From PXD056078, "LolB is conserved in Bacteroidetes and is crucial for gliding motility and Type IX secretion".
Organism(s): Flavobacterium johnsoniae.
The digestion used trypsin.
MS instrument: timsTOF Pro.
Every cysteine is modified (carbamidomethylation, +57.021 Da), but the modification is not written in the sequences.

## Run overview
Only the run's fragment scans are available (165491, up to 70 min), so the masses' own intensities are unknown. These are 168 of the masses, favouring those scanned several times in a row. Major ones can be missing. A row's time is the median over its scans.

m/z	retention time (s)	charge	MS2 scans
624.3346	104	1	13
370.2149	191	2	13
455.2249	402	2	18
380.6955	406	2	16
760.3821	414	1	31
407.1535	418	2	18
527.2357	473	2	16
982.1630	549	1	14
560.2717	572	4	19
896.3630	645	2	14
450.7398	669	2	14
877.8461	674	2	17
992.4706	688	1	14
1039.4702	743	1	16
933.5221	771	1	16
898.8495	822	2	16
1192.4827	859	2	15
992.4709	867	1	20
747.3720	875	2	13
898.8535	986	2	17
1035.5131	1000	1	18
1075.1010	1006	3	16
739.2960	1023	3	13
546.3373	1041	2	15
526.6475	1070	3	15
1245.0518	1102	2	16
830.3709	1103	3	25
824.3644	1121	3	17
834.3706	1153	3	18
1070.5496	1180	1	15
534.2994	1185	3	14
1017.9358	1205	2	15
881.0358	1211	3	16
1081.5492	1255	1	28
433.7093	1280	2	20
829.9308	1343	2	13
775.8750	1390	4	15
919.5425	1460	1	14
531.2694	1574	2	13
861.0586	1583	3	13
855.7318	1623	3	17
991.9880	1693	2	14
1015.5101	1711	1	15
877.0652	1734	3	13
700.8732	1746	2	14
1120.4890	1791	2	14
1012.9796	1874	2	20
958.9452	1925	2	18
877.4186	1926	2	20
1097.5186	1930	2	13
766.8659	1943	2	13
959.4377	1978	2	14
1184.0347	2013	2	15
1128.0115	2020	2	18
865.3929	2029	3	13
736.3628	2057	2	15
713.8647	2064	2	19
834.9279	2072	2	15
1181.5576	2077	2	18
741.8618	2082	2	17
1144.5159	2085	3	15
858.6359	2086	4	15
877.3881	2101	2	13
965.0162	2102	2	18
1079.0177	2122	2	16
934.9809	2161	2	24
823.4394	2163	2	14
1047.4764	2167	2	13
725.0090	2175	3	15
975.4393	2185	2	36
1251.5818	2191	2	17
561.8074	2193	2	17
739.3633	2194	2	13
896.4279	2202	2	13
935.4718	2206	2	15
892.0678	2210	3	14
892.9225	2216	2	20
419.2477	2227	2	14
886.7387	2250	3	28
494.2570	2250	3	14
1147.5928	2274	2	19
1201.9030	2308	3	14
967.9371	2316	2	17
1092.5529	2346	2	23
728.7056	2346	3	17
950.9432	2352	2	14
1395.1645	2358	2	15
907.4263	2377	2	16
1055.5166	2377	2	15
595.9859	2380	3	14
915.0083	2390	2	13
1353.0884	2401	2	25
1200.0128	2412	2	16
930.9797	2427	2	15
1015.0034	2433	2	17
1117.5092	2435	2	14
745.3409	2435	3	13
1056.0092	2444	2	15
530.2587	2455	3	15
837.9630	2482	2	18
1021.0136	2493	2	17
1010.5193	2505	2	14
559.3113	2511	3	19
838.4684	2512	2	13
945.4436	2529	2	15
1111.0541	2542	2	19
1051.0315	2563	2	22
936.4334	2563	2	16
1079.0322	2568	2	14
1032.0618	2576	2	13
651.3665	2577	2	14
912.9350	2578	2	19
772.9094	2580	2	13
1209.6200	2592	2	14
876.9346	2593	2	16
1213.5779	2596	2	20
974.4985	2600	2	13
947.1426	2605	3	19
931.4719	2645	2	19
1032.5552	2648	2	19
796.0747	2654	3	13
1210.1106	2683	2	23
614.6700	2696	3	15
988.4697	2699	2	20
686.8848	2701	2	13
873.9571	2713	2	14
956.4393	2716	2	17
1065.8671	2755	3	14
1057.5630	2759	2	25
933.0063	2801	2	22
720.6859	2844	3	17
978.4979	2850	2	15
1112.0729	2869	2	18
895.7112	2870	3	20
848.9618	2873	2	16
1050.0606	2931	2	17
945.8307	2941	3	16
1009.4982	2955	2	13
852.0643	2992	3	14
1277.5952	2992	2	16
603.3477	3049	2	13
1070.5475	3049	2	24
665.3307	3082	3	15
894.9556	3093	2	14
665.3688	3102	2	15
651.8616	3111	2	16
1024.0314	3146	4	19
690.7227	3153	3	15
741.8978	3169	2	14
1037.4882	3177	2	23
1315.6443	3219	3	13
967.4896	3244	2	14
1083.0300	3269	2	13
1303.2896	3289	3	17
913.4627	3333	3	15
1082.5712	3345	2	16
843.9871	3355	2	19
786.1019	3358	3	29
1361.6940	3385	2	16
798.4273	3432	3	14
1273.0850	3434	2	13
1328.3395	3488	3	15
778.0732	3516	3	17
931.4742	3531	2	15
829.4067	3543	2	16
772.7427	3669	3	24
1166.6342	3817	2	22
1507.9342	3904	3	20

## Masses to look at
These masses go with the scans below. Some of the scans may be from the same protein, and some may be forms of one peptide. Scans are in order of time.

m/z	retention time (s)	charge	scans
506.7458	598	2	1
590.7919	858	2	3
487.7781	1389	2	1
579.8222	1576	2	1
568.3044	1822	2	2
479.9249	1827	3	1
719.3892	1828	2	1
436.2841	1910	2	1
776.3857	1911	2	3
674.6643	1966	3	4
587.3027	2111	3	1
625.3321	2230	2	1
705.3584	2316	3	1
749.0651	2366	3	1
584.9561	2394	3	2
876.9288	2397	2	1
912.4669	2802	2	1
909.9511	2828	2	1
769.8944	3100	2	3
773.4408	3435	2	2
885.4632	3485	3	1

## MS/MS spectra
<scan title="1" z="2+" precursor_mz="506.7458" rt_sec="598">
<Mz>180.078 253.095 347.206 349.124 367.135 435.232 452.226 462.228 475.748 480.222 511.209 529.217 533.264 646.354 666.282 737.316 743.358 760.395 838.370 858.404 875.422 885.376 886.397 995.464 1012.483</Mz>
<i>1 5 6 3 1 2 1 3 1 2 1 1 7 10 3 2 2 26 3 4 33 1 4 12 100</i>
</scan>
Peptide matches:
1. HDNLADATR	99%
Identified fragments: 253.10 b2; 347.21 y3; 349.12 b3-H2O; 367.14 b3; 452.23 a4; 462.23 y4; 480.22 b4; 533.26 y5; 646.35 y6; 666.28 b6; 737.32 b7; 743.36 y7-NH3; 760.40 y7; 838.37 b8; 858.40 y8-NH3; 875.42 y8; 1012.48 precursor

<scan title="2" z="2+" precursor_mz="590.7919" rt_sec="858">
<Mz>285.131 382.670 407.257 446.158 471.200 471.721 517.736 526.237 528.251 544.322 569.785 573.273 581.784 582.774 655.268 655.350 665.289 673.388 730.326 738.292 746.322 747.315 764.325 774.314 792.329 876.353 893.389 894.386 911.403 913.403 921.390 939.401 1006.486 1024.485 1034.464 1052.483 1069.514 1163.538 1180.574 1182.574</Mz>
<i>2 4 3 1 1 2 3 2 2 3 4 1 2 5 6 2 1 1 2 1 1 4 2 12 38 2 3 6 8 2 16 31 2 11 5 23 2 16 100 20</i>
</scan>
Peptide matches:
1. KLFEDTYLK and an aluminium ion in place of three protons (+23.958 Da), position not fixed by the fragments	90%
Identified fragments: 517.74 b8^2; 581.78 precursor-H2O^2; 774.31 y6-H2O; 792.33 y6; 893.39 a7; 921.39 b7; 939.40 y7; 1034.46 b8; 1052.48 y8; 1180.57 precursor

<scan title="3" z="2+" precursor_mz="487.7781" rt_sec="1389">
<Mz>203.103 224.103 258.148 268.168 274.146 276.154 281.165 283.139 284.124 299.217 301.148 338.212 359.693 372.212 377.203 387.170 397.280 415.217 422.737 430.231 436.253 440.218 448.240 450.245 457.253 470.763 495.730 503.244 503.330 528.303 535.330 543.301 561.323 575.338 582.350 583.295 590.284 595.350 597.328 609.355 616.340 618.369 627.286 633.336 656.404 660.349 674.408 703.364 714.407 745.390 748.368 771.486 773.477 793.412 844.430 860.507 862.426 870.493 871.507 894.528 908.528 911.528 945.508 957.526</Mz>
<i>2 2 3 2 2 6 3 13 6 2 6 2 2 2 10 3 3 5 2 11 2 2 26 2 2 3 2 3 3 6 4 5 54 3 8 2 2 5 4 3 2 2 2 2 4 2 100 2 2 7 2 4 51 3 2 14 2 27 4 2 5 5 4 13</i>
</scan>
Peptide matches:
1. NSVLLATEK	99%
Identified fragments: 258.15 y2-H2O; 276.15 y2; 281.17 y5^2; 283.14 b3-H2O; 284.12 b3-NH3; 301.15 b3; 377.20 y3; 397.28 int VLLA; 415.22 int LATE; 430.23 y4-H2O; 448.24 y4; 561.32 y5; 656.40 y6-H2O; 674.41 y6; 773.48 y7; 860.51 y8

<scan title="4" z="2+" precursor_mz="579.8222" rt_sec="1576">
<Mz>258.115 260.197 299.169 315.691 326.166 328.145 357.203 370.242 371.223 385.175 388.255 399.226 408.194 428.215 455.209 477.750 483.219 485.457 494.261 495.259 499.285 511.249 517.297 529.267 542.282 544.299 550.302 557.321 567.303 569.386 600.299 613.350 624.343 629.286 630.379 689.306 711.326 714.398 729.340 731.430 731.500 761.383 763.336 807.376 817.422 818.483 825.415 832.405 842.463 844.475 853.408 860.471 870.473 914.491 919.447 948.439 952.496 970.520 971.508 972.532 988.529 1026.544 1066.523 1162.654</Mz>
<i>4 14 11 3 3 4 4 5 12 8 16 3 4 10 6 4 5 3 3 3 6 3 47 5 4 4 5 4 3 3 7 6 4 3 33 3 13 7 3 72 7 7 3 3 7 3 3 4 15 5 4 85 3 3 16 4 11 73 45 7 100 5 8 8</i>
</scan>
Peptide matches:
1. AVQETIEQLK	99%
Identified fragments: 260.20 y2; 299.17 b3; 315.69 y5^2; 370.24 y3-H2O; 371.22 y3-NH3; 388.26 y3; 428.22 b4; 499.29 y4-H2O; 511.25 b5-H2O; 517.30 y4; 529.27 b5; 544.30 y9^2; 613.35 y5-NH3; 624.34 b6-H2O; 630.38 y5; 714.40 y6-NH3; 731.43 y6; 842.46 y7-H2O; 860.47 y7; 970.52 y8-H2O; 971.51 y8-NH3; 988.53 y8

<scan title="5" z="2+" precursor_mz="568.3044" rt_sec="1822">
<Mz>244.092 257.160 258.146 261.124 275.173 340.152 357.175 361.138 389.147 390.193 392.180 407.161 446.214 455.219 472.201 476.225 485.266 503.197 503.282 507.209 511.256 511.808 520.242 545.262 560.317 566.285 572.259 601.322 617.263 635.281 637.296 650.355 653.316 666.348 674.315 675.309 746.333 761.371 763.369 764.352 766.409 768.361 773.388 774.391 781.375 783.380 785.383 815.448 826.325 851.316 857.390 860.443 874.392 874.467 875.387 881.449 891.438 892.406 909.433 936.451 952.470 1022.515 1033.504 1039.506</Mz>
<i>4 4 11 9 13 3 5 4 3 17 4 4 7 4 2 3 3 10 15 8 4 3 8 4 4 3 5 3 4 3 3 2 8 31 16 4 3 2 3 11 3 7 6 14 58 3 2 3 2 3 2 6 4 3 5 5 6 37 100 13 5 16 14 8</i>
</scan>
Peptide matches:
1. LIQDYLDQK	99%
Identified fragments: 244.09 int QD; 257.16 y2-H2O; 258.15 y2-NH3; 275.17 y2; 357.18 int IQD; 390.19 y3; 392.18 int DYL; 446.21 y7-H2O^2; 455.22 y7^2; 485.27 y4-H2O; 503.28 y4; 507.21 int DYLD; 520.24 int IQDY; 666.35 y5; 763.37 y6-H2O; 764.35 y6-NH3; 781.38 y6; 892.41 y7-NH3; 909.43 y7; 1022.52 y8

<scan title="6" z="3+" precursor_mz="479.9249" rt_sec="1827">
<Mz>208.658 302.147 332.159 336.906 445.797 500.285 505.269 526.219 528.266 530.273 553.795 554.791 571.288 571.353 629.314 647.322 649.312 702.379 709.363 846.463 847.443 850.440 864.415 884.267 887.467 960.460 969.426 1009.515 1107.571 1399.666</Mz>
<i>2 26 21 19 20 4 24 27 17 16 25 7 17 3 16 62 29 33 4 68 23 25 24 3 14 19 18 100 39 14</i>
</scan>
Peptide matches:
1. AFIPYAKEELEK	90%
Identified fragments: 500.29 y4-H2O; 505.27 y8^2; 553.80 y9^2; 629.31 y5-H2O; 647.32 y5; 846.46 y7; 1009.52 y8

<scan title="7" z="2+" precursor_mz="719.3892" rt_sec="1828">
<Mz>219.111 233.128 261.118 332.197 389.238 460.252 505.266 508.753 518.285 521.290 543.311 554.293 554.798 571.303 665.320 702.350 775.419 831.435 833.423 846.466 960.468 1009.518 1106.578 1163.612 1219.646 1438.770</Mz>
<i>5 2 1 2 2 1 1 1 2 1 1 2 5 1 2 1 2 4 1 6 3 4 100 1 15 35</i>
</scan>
Same neutral mass as scan 6, at another charge and at about the same time. Recurring here: scan 6's y7, y8 and y8^2.
Peptide matches:
1. AFIPYAKEELEK	99%
Identified fragments: 219.11 b2; 332.20 b3; 389.24 y3; 460.25 int PYAK; 505.27 y8^2; 518.29 y4; 775.42 y6; 846.47 y7; 1009.52 y8; 1106.58 y9; 1219.65 y10

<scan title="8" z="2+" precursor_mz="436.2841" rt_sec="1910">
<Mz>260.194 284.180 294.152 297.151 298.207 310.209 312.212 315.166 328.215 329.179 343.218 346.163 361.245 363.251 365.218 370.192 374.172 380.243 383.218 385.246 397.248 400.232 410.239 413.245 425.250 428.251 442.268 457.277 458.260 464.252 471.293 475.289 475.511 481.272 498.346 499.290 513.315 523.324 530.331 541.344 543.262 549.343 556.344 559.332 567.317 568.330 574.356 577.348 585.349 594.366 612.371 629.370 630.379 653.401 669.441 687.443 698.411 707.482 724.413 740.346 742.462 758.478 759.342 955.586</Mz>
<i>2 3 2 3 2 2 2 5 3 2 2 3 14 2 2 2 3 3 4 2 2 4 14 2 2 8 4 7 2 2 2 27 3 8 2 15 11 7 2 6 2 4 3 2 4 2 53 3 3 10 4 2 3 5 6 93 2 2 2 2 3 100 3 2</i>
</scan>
Peptide matches:
1. IALVNTLK	98%
Identified fragments: 260.19 y2; 315.17 int VNT; 361.25 y3; 428.25 int LVNT; 457.28 y4-H2O; 458.26 y4-NH3; 475.29 y4; 556.34 y5-H2O; 574.36 y5; 594.37 b6-H2O; 612.37 b6; 687.44 y6; 758.48 y7

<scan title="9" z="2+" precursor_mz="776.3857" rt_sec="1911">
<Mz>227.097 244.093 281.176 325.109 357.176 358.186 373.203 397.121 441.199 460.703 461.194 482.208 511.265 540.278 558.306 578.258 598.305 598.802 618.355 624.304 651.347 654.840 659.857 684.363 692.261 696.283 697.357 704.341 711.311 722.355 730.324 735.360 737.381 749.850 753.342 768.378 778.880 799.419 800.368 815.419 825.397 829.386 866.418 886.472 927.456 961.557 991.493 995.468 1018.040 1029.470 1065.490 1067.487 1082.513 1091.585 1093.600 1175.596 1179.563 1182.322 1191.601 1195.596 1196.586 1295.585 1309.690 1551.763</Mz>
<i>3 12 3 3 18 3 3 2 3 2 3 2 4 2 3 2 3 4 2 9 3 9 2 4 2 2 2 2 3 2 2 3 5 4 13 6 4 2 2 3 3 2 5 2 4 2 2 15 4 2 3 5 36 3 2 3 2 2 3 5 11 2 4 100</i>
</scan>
Peptide matches:
1. DQILSELENHPEK	99%
Identified fragments: 244.09 b2; 357.18 b3; 373.20 y3; 598.31 y10^2; 598.80 y10^2 isotope; 624.30 y5; 654.84 y11^2; 753.34 y6; 799.42 b7; 995.47 y8; 1065.49 y9-NH3; 1082.51 y9; 1179.56 b10; 1195.60 y10; 1551.76 precursor

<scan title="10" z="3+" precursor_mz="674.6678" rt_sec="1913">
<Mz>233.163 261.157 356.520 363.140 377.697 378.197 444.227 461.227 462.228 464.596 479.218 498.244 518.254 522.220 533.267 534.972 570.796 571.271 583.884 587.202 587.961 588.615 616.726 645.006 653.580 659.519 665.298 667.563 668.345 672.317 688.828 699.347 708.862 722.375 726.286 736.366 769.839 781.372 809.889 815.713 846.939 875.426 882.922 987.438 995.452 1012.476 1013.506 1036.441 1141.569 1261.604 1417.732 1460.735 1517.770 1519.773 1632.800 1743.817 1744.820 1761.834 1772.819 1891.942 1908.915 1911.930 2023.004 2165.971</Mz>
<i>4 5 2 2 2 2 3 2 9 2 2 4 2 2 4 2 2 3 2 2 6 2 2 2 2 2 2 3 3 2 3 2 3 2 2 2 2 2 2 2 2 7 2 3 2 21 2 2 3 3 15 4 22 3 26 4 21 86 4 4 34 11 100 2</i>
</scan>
Relative to scan 1, this peptide measures about 1009.50 Da heavier. Recurring here: that scan's y4, y5 and y8.
Peptide matches:
1. LFEDTYLKHDNLADATR	99%
Identified fragments: 233.16 a2; 261.16 b2; 444.23 y4-H2O; 462.23 y4; 533.27 y5; 570.80 y10^2; 688.83 b11^2; 708.86 y12^2; 736.37 b12-H2O^2; 875.43 y8; 995.45 y9-NH3; 1012.48 y9; 1517.77 y13; 1632.80 y14; 1743.82 y15-H2O; 1744.82 y15-NH3; 1761.83 y15; 1908.92 y16

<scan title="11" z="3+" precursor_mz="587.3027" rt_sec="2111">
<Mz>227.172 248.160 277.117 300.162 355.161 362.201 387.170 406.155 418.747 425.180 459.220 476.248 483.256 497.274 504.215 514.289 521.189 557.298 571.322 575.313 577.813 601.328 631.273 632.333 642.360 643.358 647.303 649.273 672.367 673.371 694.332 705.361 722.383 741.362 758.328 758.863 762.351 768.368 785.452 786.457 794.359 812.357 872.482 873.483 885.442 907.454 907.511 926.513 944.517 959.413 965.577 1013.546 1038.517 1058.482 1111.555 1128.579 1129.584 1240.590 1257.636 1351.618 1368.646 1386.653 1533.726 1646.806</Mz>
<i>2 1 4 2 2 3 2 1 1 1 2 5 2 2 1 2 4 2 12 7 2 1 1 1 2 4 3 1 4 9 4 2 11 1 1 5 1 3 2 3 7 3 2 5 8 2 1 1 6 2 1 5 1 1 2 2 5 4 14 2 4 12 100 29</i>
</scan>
Peptide matches:
1. IIFEEDKYFVNNTK	99%
Identified fragments: 227.17 b2; 248.16 y2; 277.12 int FE; 362.20 y3; 459.22 y4-NH3; 476.25 y4; 521.19 int FEED; 557.30 y5-H2O; 575.31 y5; 632.33 b5; 705.36 y6-NH3; 722.38 y6; 758.86 y12-NH3^2; 885.44 y7; 1013.55 y8; 1038.52 b8; 1111.56 y9-NH3; 1128.58 y9; 1240.59 y10-NH3; 1257.64 y10; 1368.65 y11-H2O; 1386.65 y11; 1533.73 y12; 1646.81 y13
Probably mixed in: DIASLTPIEGR, 2+, precursor 586.32. Ions: 571.32 y5; 672.37 y6; 785.45 y7; 872.48 y8

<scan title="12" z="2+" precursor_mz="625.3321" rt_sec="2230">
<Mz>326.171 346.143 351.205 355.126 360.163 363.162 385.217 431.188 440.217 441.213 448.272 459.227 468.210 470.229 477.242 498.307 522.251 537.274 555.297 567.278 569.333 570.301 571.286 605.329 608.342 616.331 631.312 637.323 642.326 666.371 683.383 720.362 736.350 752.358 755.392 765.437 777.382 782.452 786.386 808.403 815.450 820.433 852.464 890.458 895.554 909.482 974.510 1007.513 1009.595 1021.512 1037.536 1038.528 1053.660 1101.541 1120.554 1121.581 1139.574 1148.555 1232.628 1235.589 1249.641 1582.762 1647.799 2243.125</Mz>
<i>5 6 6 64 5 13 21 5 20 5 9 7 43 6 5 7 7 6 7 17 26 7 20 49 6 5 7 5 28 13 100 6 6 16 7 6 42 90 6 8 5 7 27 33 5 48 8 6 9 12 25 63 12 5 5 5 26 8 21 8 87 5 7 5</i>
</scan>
Peptide matches:
1. (-17.03)-QENLVNAITHK	99%
Identified fragments: 355.13 b3; 385.22 y3; 440.22 a4; 448.27 y8^2; 468.21 b4; 498.31 y4; 567.28 b5; 616.33 precursor-H2O^2; 683.38 y6; 752.36 b7; 782.45 y7

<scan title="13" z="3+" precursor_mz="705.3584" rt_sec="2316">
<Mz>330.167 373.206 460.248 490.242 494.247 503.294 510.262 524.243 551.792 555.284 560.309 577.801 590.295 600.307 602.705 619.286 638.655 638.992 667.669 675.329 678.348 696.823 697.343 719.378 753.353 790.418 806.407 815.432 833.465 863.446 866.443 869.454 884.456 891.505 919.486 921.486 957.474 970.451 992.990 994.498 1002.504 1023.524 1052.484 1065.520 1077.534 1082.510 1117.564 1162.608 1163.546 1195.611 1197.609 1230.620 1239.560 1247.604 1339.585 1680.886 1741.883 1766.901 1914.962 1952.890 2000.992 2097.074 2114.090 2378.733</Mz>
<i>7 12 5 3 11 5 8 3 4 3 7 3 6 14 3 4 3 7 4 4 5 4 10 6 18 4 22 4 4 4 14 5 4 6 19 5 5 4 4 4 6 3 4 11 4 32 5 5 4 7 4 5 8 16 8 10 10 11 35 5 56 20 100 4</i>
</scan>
Relative to scan 9, this peptide measures about 562.30 Da heavier. Shared peaks include that scan's y3, y6, y9 and y10. Moved by the same mass: that scan's b2 to 806.41 (b7 here), b3 to 919.49 (b8 here), b10 to 1741.88 (b15 here).
Peptide matches:
1. ISFSKDQILSELENHPEK	99%
Identified fragments: 330.17 int LSE; 373.21 y3; 460.25 b8^2; 510.26 y4; 551.79 b10-NH3^2; 560.31 b10^2; 638.66 y16^3; 638.99 y16^3 isotope; 667.67 y17^3; 678.35 b6; 753.35 y6; 806.41 b7; 866.44 y7; 919.49 b8; 957.47 y16^2; 1082.51 y9; 1195.61 y10; 1230.62 b11-H2O; 1741.88 b15; 1766.90 y15; 2000.99 y17; 2114.09 precursor

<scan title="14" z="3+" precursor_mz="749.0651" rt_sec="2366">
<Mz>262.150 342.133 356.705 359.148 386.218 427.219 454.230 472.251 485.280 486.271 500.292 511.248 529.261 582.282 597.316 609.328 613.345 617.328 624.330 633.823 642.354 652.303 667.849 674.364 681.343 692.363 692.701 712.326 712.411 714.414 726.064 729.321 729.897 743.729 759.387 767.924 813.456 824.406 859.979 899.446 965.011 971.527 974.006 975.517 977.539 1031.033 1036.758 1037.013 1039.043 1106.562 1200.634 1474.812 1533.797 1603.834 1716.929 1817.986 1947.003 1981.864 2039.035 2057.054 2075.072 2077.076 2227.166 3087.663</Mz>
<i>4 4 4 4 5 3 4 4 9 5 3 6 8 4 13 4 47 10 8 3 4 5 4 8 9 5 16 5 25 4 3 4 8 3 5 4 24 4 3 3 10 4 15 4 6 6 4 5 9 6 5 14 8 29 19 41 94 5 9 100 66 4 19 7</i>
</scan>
Against scan 4, the neutral mass is about 1086.54 Da heavier. Recurring here: scan 4's b5. Shifted by that mass: that scan's y3 to 1474.81 (y12 here), y4 to 1603.83 (y13 here), y5 to 1716.93 (y14 here), y6 to 1817.99 (y15 here), y7 to 1947.00 (y16 here).
Peptide matches:
1. AVQETIEQLKEYTVQVNPR	99%
Identified fragments: 356.71 y6^2; 386.22 y3; 485.28 y4; 511.25 b5-H2O; 529.26 b5; 613.35 y5; 617.33 y10^2; 624.33 b6-H2O; 642.35 b6; 692.36 y17^3; 712.41 y6; 813.46 y7; 899.45 b8; 965.01 y16-H2O^2; 974.01 y16^2; 1474.81 y12; 1533.80 b13; 1603.83 y13; 1716.93 y14; 1817.99 y15; 1947.00 y16; 2057.05 y17-H2O; 2075.07 y17

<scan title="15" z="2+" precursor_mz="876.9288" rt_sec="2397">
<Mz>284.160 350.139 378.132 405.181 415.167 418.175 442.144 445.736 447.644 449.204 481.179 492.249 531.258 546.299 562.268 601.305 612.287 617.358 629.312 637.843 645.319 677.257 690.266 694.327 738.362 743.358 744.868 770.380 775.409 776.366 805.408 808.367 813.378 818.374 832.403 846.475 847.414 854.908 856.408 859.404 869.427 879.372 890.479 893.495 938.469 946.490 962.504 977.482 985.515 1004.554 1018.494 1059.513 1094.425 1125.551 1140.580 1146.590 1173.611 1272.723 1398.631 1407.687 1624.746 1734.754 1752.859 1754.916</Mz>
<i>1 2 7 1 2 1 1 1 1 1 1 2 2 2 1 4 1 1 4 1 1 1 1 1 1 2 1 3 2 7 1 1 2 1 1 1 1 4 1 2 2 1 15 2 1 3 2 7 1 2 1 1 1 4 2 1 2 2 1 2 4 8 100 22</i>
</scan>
Peptide matches:
1. TLYNHFPTLENFEK	60%
Identified fragments: 492.25 b4; 601.31 a5; 612.29 b5-NH3; 629.31 b5; 776.37 b6; 856.41 b7-NH3; 977.48 y8; 1752.86 precursor

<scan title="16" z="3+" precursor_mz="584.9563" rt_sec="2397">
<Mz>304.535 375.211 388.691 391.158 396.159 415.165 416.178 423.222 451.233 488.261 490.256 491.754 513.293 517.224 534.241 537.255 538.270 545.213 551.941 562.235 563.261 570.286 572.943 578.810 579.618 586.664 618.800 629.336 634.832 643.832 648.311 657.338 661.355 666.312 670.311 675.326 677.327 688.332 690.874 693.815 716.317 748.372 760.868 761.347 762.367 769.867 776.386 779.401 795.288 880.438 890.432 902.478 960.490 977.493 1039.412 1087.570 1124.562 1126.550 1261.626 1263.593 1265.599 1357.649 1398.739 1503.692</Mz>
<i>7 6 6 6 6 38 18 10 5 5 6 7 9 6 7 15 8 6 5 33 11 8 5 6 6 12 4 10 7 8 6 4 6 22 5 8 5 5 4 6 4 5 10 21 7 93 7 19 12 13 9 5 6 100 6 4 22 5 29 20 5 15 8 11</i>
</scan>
Peptide matches:
1. TLYNHFPTLENFEK	99%
Identified fragments: 388.69 b6^2; 423.22 y3; 648.31 y5-H2O; 666.31 y5; 688.33 y11^2; 760.87 y12-H2O^2; 761.35 y12-NH3^2; 762.37 y6-NH3; 769.87 y12^2; 776.39 b6; 779.40 y6; 880.44 y7; 977.49 y8; 1087.57 b9; 1124.56 y9; 1261.63 y10; 1357.65 y11-H2O

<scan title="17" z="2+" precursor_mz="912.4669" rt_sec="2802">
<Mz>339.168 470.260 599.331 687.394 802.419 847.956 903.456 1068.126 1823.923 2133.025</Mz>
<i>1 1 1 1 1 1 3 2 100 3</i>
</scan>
Peptide matches:
1. EINLFYIEDNLRER	90%
Identified fragments: 339.17 b3-H2O; 470.26 b4; 687.39 y5; 802.42 y6; 847.96 y13^2; 903.46 precursor-H2O^2; 1823.92 precursor

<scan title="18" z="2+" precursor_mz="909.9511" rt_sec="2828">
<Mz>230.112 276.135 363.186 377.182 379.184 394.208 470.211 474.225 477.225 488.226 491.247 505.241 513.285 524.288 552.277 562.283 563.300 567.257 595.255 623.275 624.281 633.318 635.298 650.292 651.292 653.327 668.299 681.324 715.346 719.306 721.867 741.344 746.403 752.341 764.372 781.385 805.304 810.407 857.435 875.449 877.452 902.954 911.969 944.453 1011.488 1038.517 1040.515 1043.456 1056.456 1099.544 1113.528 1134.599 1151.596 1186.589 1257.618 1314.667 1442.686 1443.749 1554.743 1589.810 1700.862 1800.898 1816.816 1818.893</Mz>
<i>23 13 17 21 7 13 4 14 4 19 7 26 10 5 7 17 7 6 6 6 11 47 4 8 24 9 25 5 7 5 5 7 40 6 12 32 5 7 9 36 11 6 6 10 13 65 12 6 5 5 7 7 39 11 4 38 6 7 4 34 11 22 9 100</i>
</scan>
Peptide matches:
1. TQFQYLYELAAQTDK	99%
Identified fragments: 230.11 b2; 276.14 int QF; 363.19 y3; 377.18 b3; 474.23 y4-NH3; 491.25 y4; 505.24 b4; 562.28 y5; 567.26 int QFQY; 633.32 y6; 650.29 b5-H2O; 668.30 b5; 721.87 y12^2; 746.40 y7; 764.37 b6-NH3; 781.39 b6; 857.44 y8-H2O; 875.45 y8; 944.45 b7; 1038.52 y9; 1056.46 b8-NH3; 1151.60 y10; 1186.59 b9; 1257.62 b10; 1314.67 y11; 1589.81 y13; 1818.89 precursor

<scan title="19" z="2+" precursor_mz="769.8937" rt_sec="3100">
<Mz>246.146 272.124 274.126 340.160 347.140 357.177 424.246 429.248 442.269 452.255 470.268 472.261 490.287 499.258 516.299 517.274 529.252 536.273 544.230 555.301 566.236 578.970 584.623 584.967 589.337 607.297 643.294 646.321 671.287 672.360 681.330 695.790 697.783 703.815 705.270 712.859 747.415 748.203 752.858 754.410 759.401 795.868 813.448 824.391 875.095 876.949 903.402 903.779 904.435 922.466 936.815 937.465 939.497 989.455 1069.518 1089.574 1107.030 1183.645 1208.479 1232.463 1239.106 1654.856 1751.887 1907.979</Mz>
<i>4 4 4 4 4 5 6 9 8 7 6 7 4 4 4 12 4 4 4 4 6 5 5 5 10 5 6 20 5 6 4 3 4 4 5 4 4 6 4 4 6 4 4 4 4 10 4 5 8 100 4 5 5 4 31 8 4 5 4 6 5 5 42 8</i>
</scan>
Peptide matches:
1. EINLFYIEDNLR	99%
Identified fragments: 357.18 b3; 442.27 a4; 452.26 b4-H2O; 470.27 b4; 499.26 y4-H2O; 517.27 y4; 646.32 y5; 759.40 y6; 922.47 y7

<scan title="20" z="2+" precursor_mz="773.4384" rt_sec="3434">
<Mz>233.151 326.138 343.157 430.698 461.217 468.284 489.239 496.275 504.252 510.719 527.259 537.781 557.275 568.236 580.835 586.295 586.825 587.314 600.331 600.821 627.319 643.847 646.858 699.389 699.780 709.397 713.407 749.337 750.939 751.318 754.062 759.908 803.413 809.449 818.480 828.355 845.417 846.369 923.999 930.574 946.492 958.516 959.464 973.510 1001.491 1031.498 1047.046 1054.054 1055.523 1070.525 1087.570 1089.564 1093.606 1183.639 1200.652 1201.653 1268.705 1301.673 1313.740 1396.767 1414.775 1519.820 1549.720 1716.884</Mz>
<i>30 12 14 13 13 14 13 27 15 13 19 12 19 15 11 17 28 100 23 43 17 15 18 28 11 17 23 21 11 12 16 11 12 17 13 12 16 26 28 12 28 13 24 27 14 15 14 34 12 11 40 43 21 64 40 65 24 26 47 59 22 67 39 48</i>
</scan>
Peptide matches:
1. LKPLEMNFNIITI	90%
Identified fragments: 233.15 y2; 468.28 int KPLE; 600.82 b10^2; 699.39 b12-NH3^2; 973.51 b8; 1070.53 b9-NH3; 1087.57 b9; 1183.64 b10-NH3; 1200.65 b10; 1313.74 b11; 1396.77 b12-H2O; 1414.78 b12

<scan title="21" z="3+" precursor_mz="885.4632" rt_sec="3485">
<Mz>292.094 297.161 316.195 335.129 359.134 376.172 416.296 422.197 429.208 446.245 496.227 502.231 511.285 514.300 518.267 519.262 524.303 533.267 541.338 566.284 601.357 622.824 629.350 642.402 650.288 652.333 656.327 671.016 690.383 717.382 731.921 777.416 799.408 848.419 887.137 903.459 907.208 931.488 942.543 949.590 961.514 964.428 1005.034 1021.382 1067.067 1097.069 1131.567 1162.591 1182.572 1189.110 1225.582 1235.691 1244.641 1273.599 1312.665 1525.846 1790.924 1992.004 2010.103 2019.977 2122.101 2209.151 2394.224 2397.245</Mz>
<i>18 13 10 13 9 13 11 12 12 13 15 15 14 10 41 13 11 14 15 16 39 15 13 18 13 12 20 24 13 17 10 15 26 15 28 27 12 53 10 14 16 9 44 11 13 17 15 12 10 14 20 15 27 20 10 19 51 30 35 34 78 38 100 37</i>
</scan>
Peptide matches:
1. FLANSLFANYGLVIIDADDADLKR	45%
2. FLANSLFANYGLVILDADDADLKR	45%
Identified fragments for the leading candidate: 416.30 y3; 429.21 b4-NH3; 446.25 b4; 514.30 y4-NH3; 533.27 b5; 566.28 y10^2; 622.82 y11^2; 717.38 y6; 903.46 y8; 931.49 y17^2; 1005.03 y18^2; 1131.57 y10; 1189.11 y22-NH3^2; 1244.64 y11; 1790.92 y16; 1992.00 y18-NH3; 2122.10 y19; 2209.15 y20; 2394.22 y22

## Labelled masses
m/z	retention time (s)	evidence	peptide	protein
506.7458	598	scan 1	HDNLADATR	bshC
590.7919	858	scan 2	KLFEDTYLK + an aluminium ion in place of three protons (+23.958 Da) (site open)	bshC
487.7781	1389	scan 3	NSVLLATEK	bshC
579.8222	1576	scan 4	AVQETIEQLK	bshC
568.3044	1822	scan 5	LIQDYLDQK	bshC
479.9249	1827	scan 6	AFIPYAKEELEK	bshC
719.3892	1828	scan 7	AFIPYAKEELEK	bshC
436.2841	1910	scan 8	IALVNTLK	bshC
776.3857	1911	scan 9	DQILSELENHPEK	bshC
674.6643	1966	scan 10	LFEDTYLKHDNLADATR	bshC
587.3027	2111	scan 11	IIFEEDKYFVNNTK	bshC
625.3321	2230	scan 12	(-17.03)-QENLVNAITHK	bshC
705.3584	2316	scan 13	ISFSKDQILSELENHPEK	bshC
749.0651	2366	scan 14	AVQETIEQLKEYTVQVNPR	bshC
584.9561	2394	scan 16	TLYNHFPTLENFEK	bshC
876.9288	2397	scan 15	TLYNHFPTLENFEK (uncertain)	bshC, if the peptide is right
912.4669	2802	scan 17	EINLFYIEDNLRER	bshC
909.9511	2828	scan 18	TQFQYLYELAAQTDK	bshC
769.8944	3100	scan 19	EINLFYIEDNLR	bshC
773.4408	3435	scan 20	LKPLEMNFNIITI	bshC
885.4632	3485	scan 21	FLANSLFANYGLVIIDADDADLKR (I or L uncertain)	bshC

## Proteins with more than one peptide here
- Scans 1, 2, 3, 4, 5, 6, 7, 8, 9, 10, 11, 12, 13, 14, 16, 17, 18, 19, 20 and 21: 19 peptides of Putative cysteine ligase BshC (bshC, A5F9Z4). These scans cover residues 17-25, 30-43, 58-65, 196-249, 255-319, 371-379, 398-408, 425-439 and 517-529 of its 529 residues. Scan 15 may belong here too.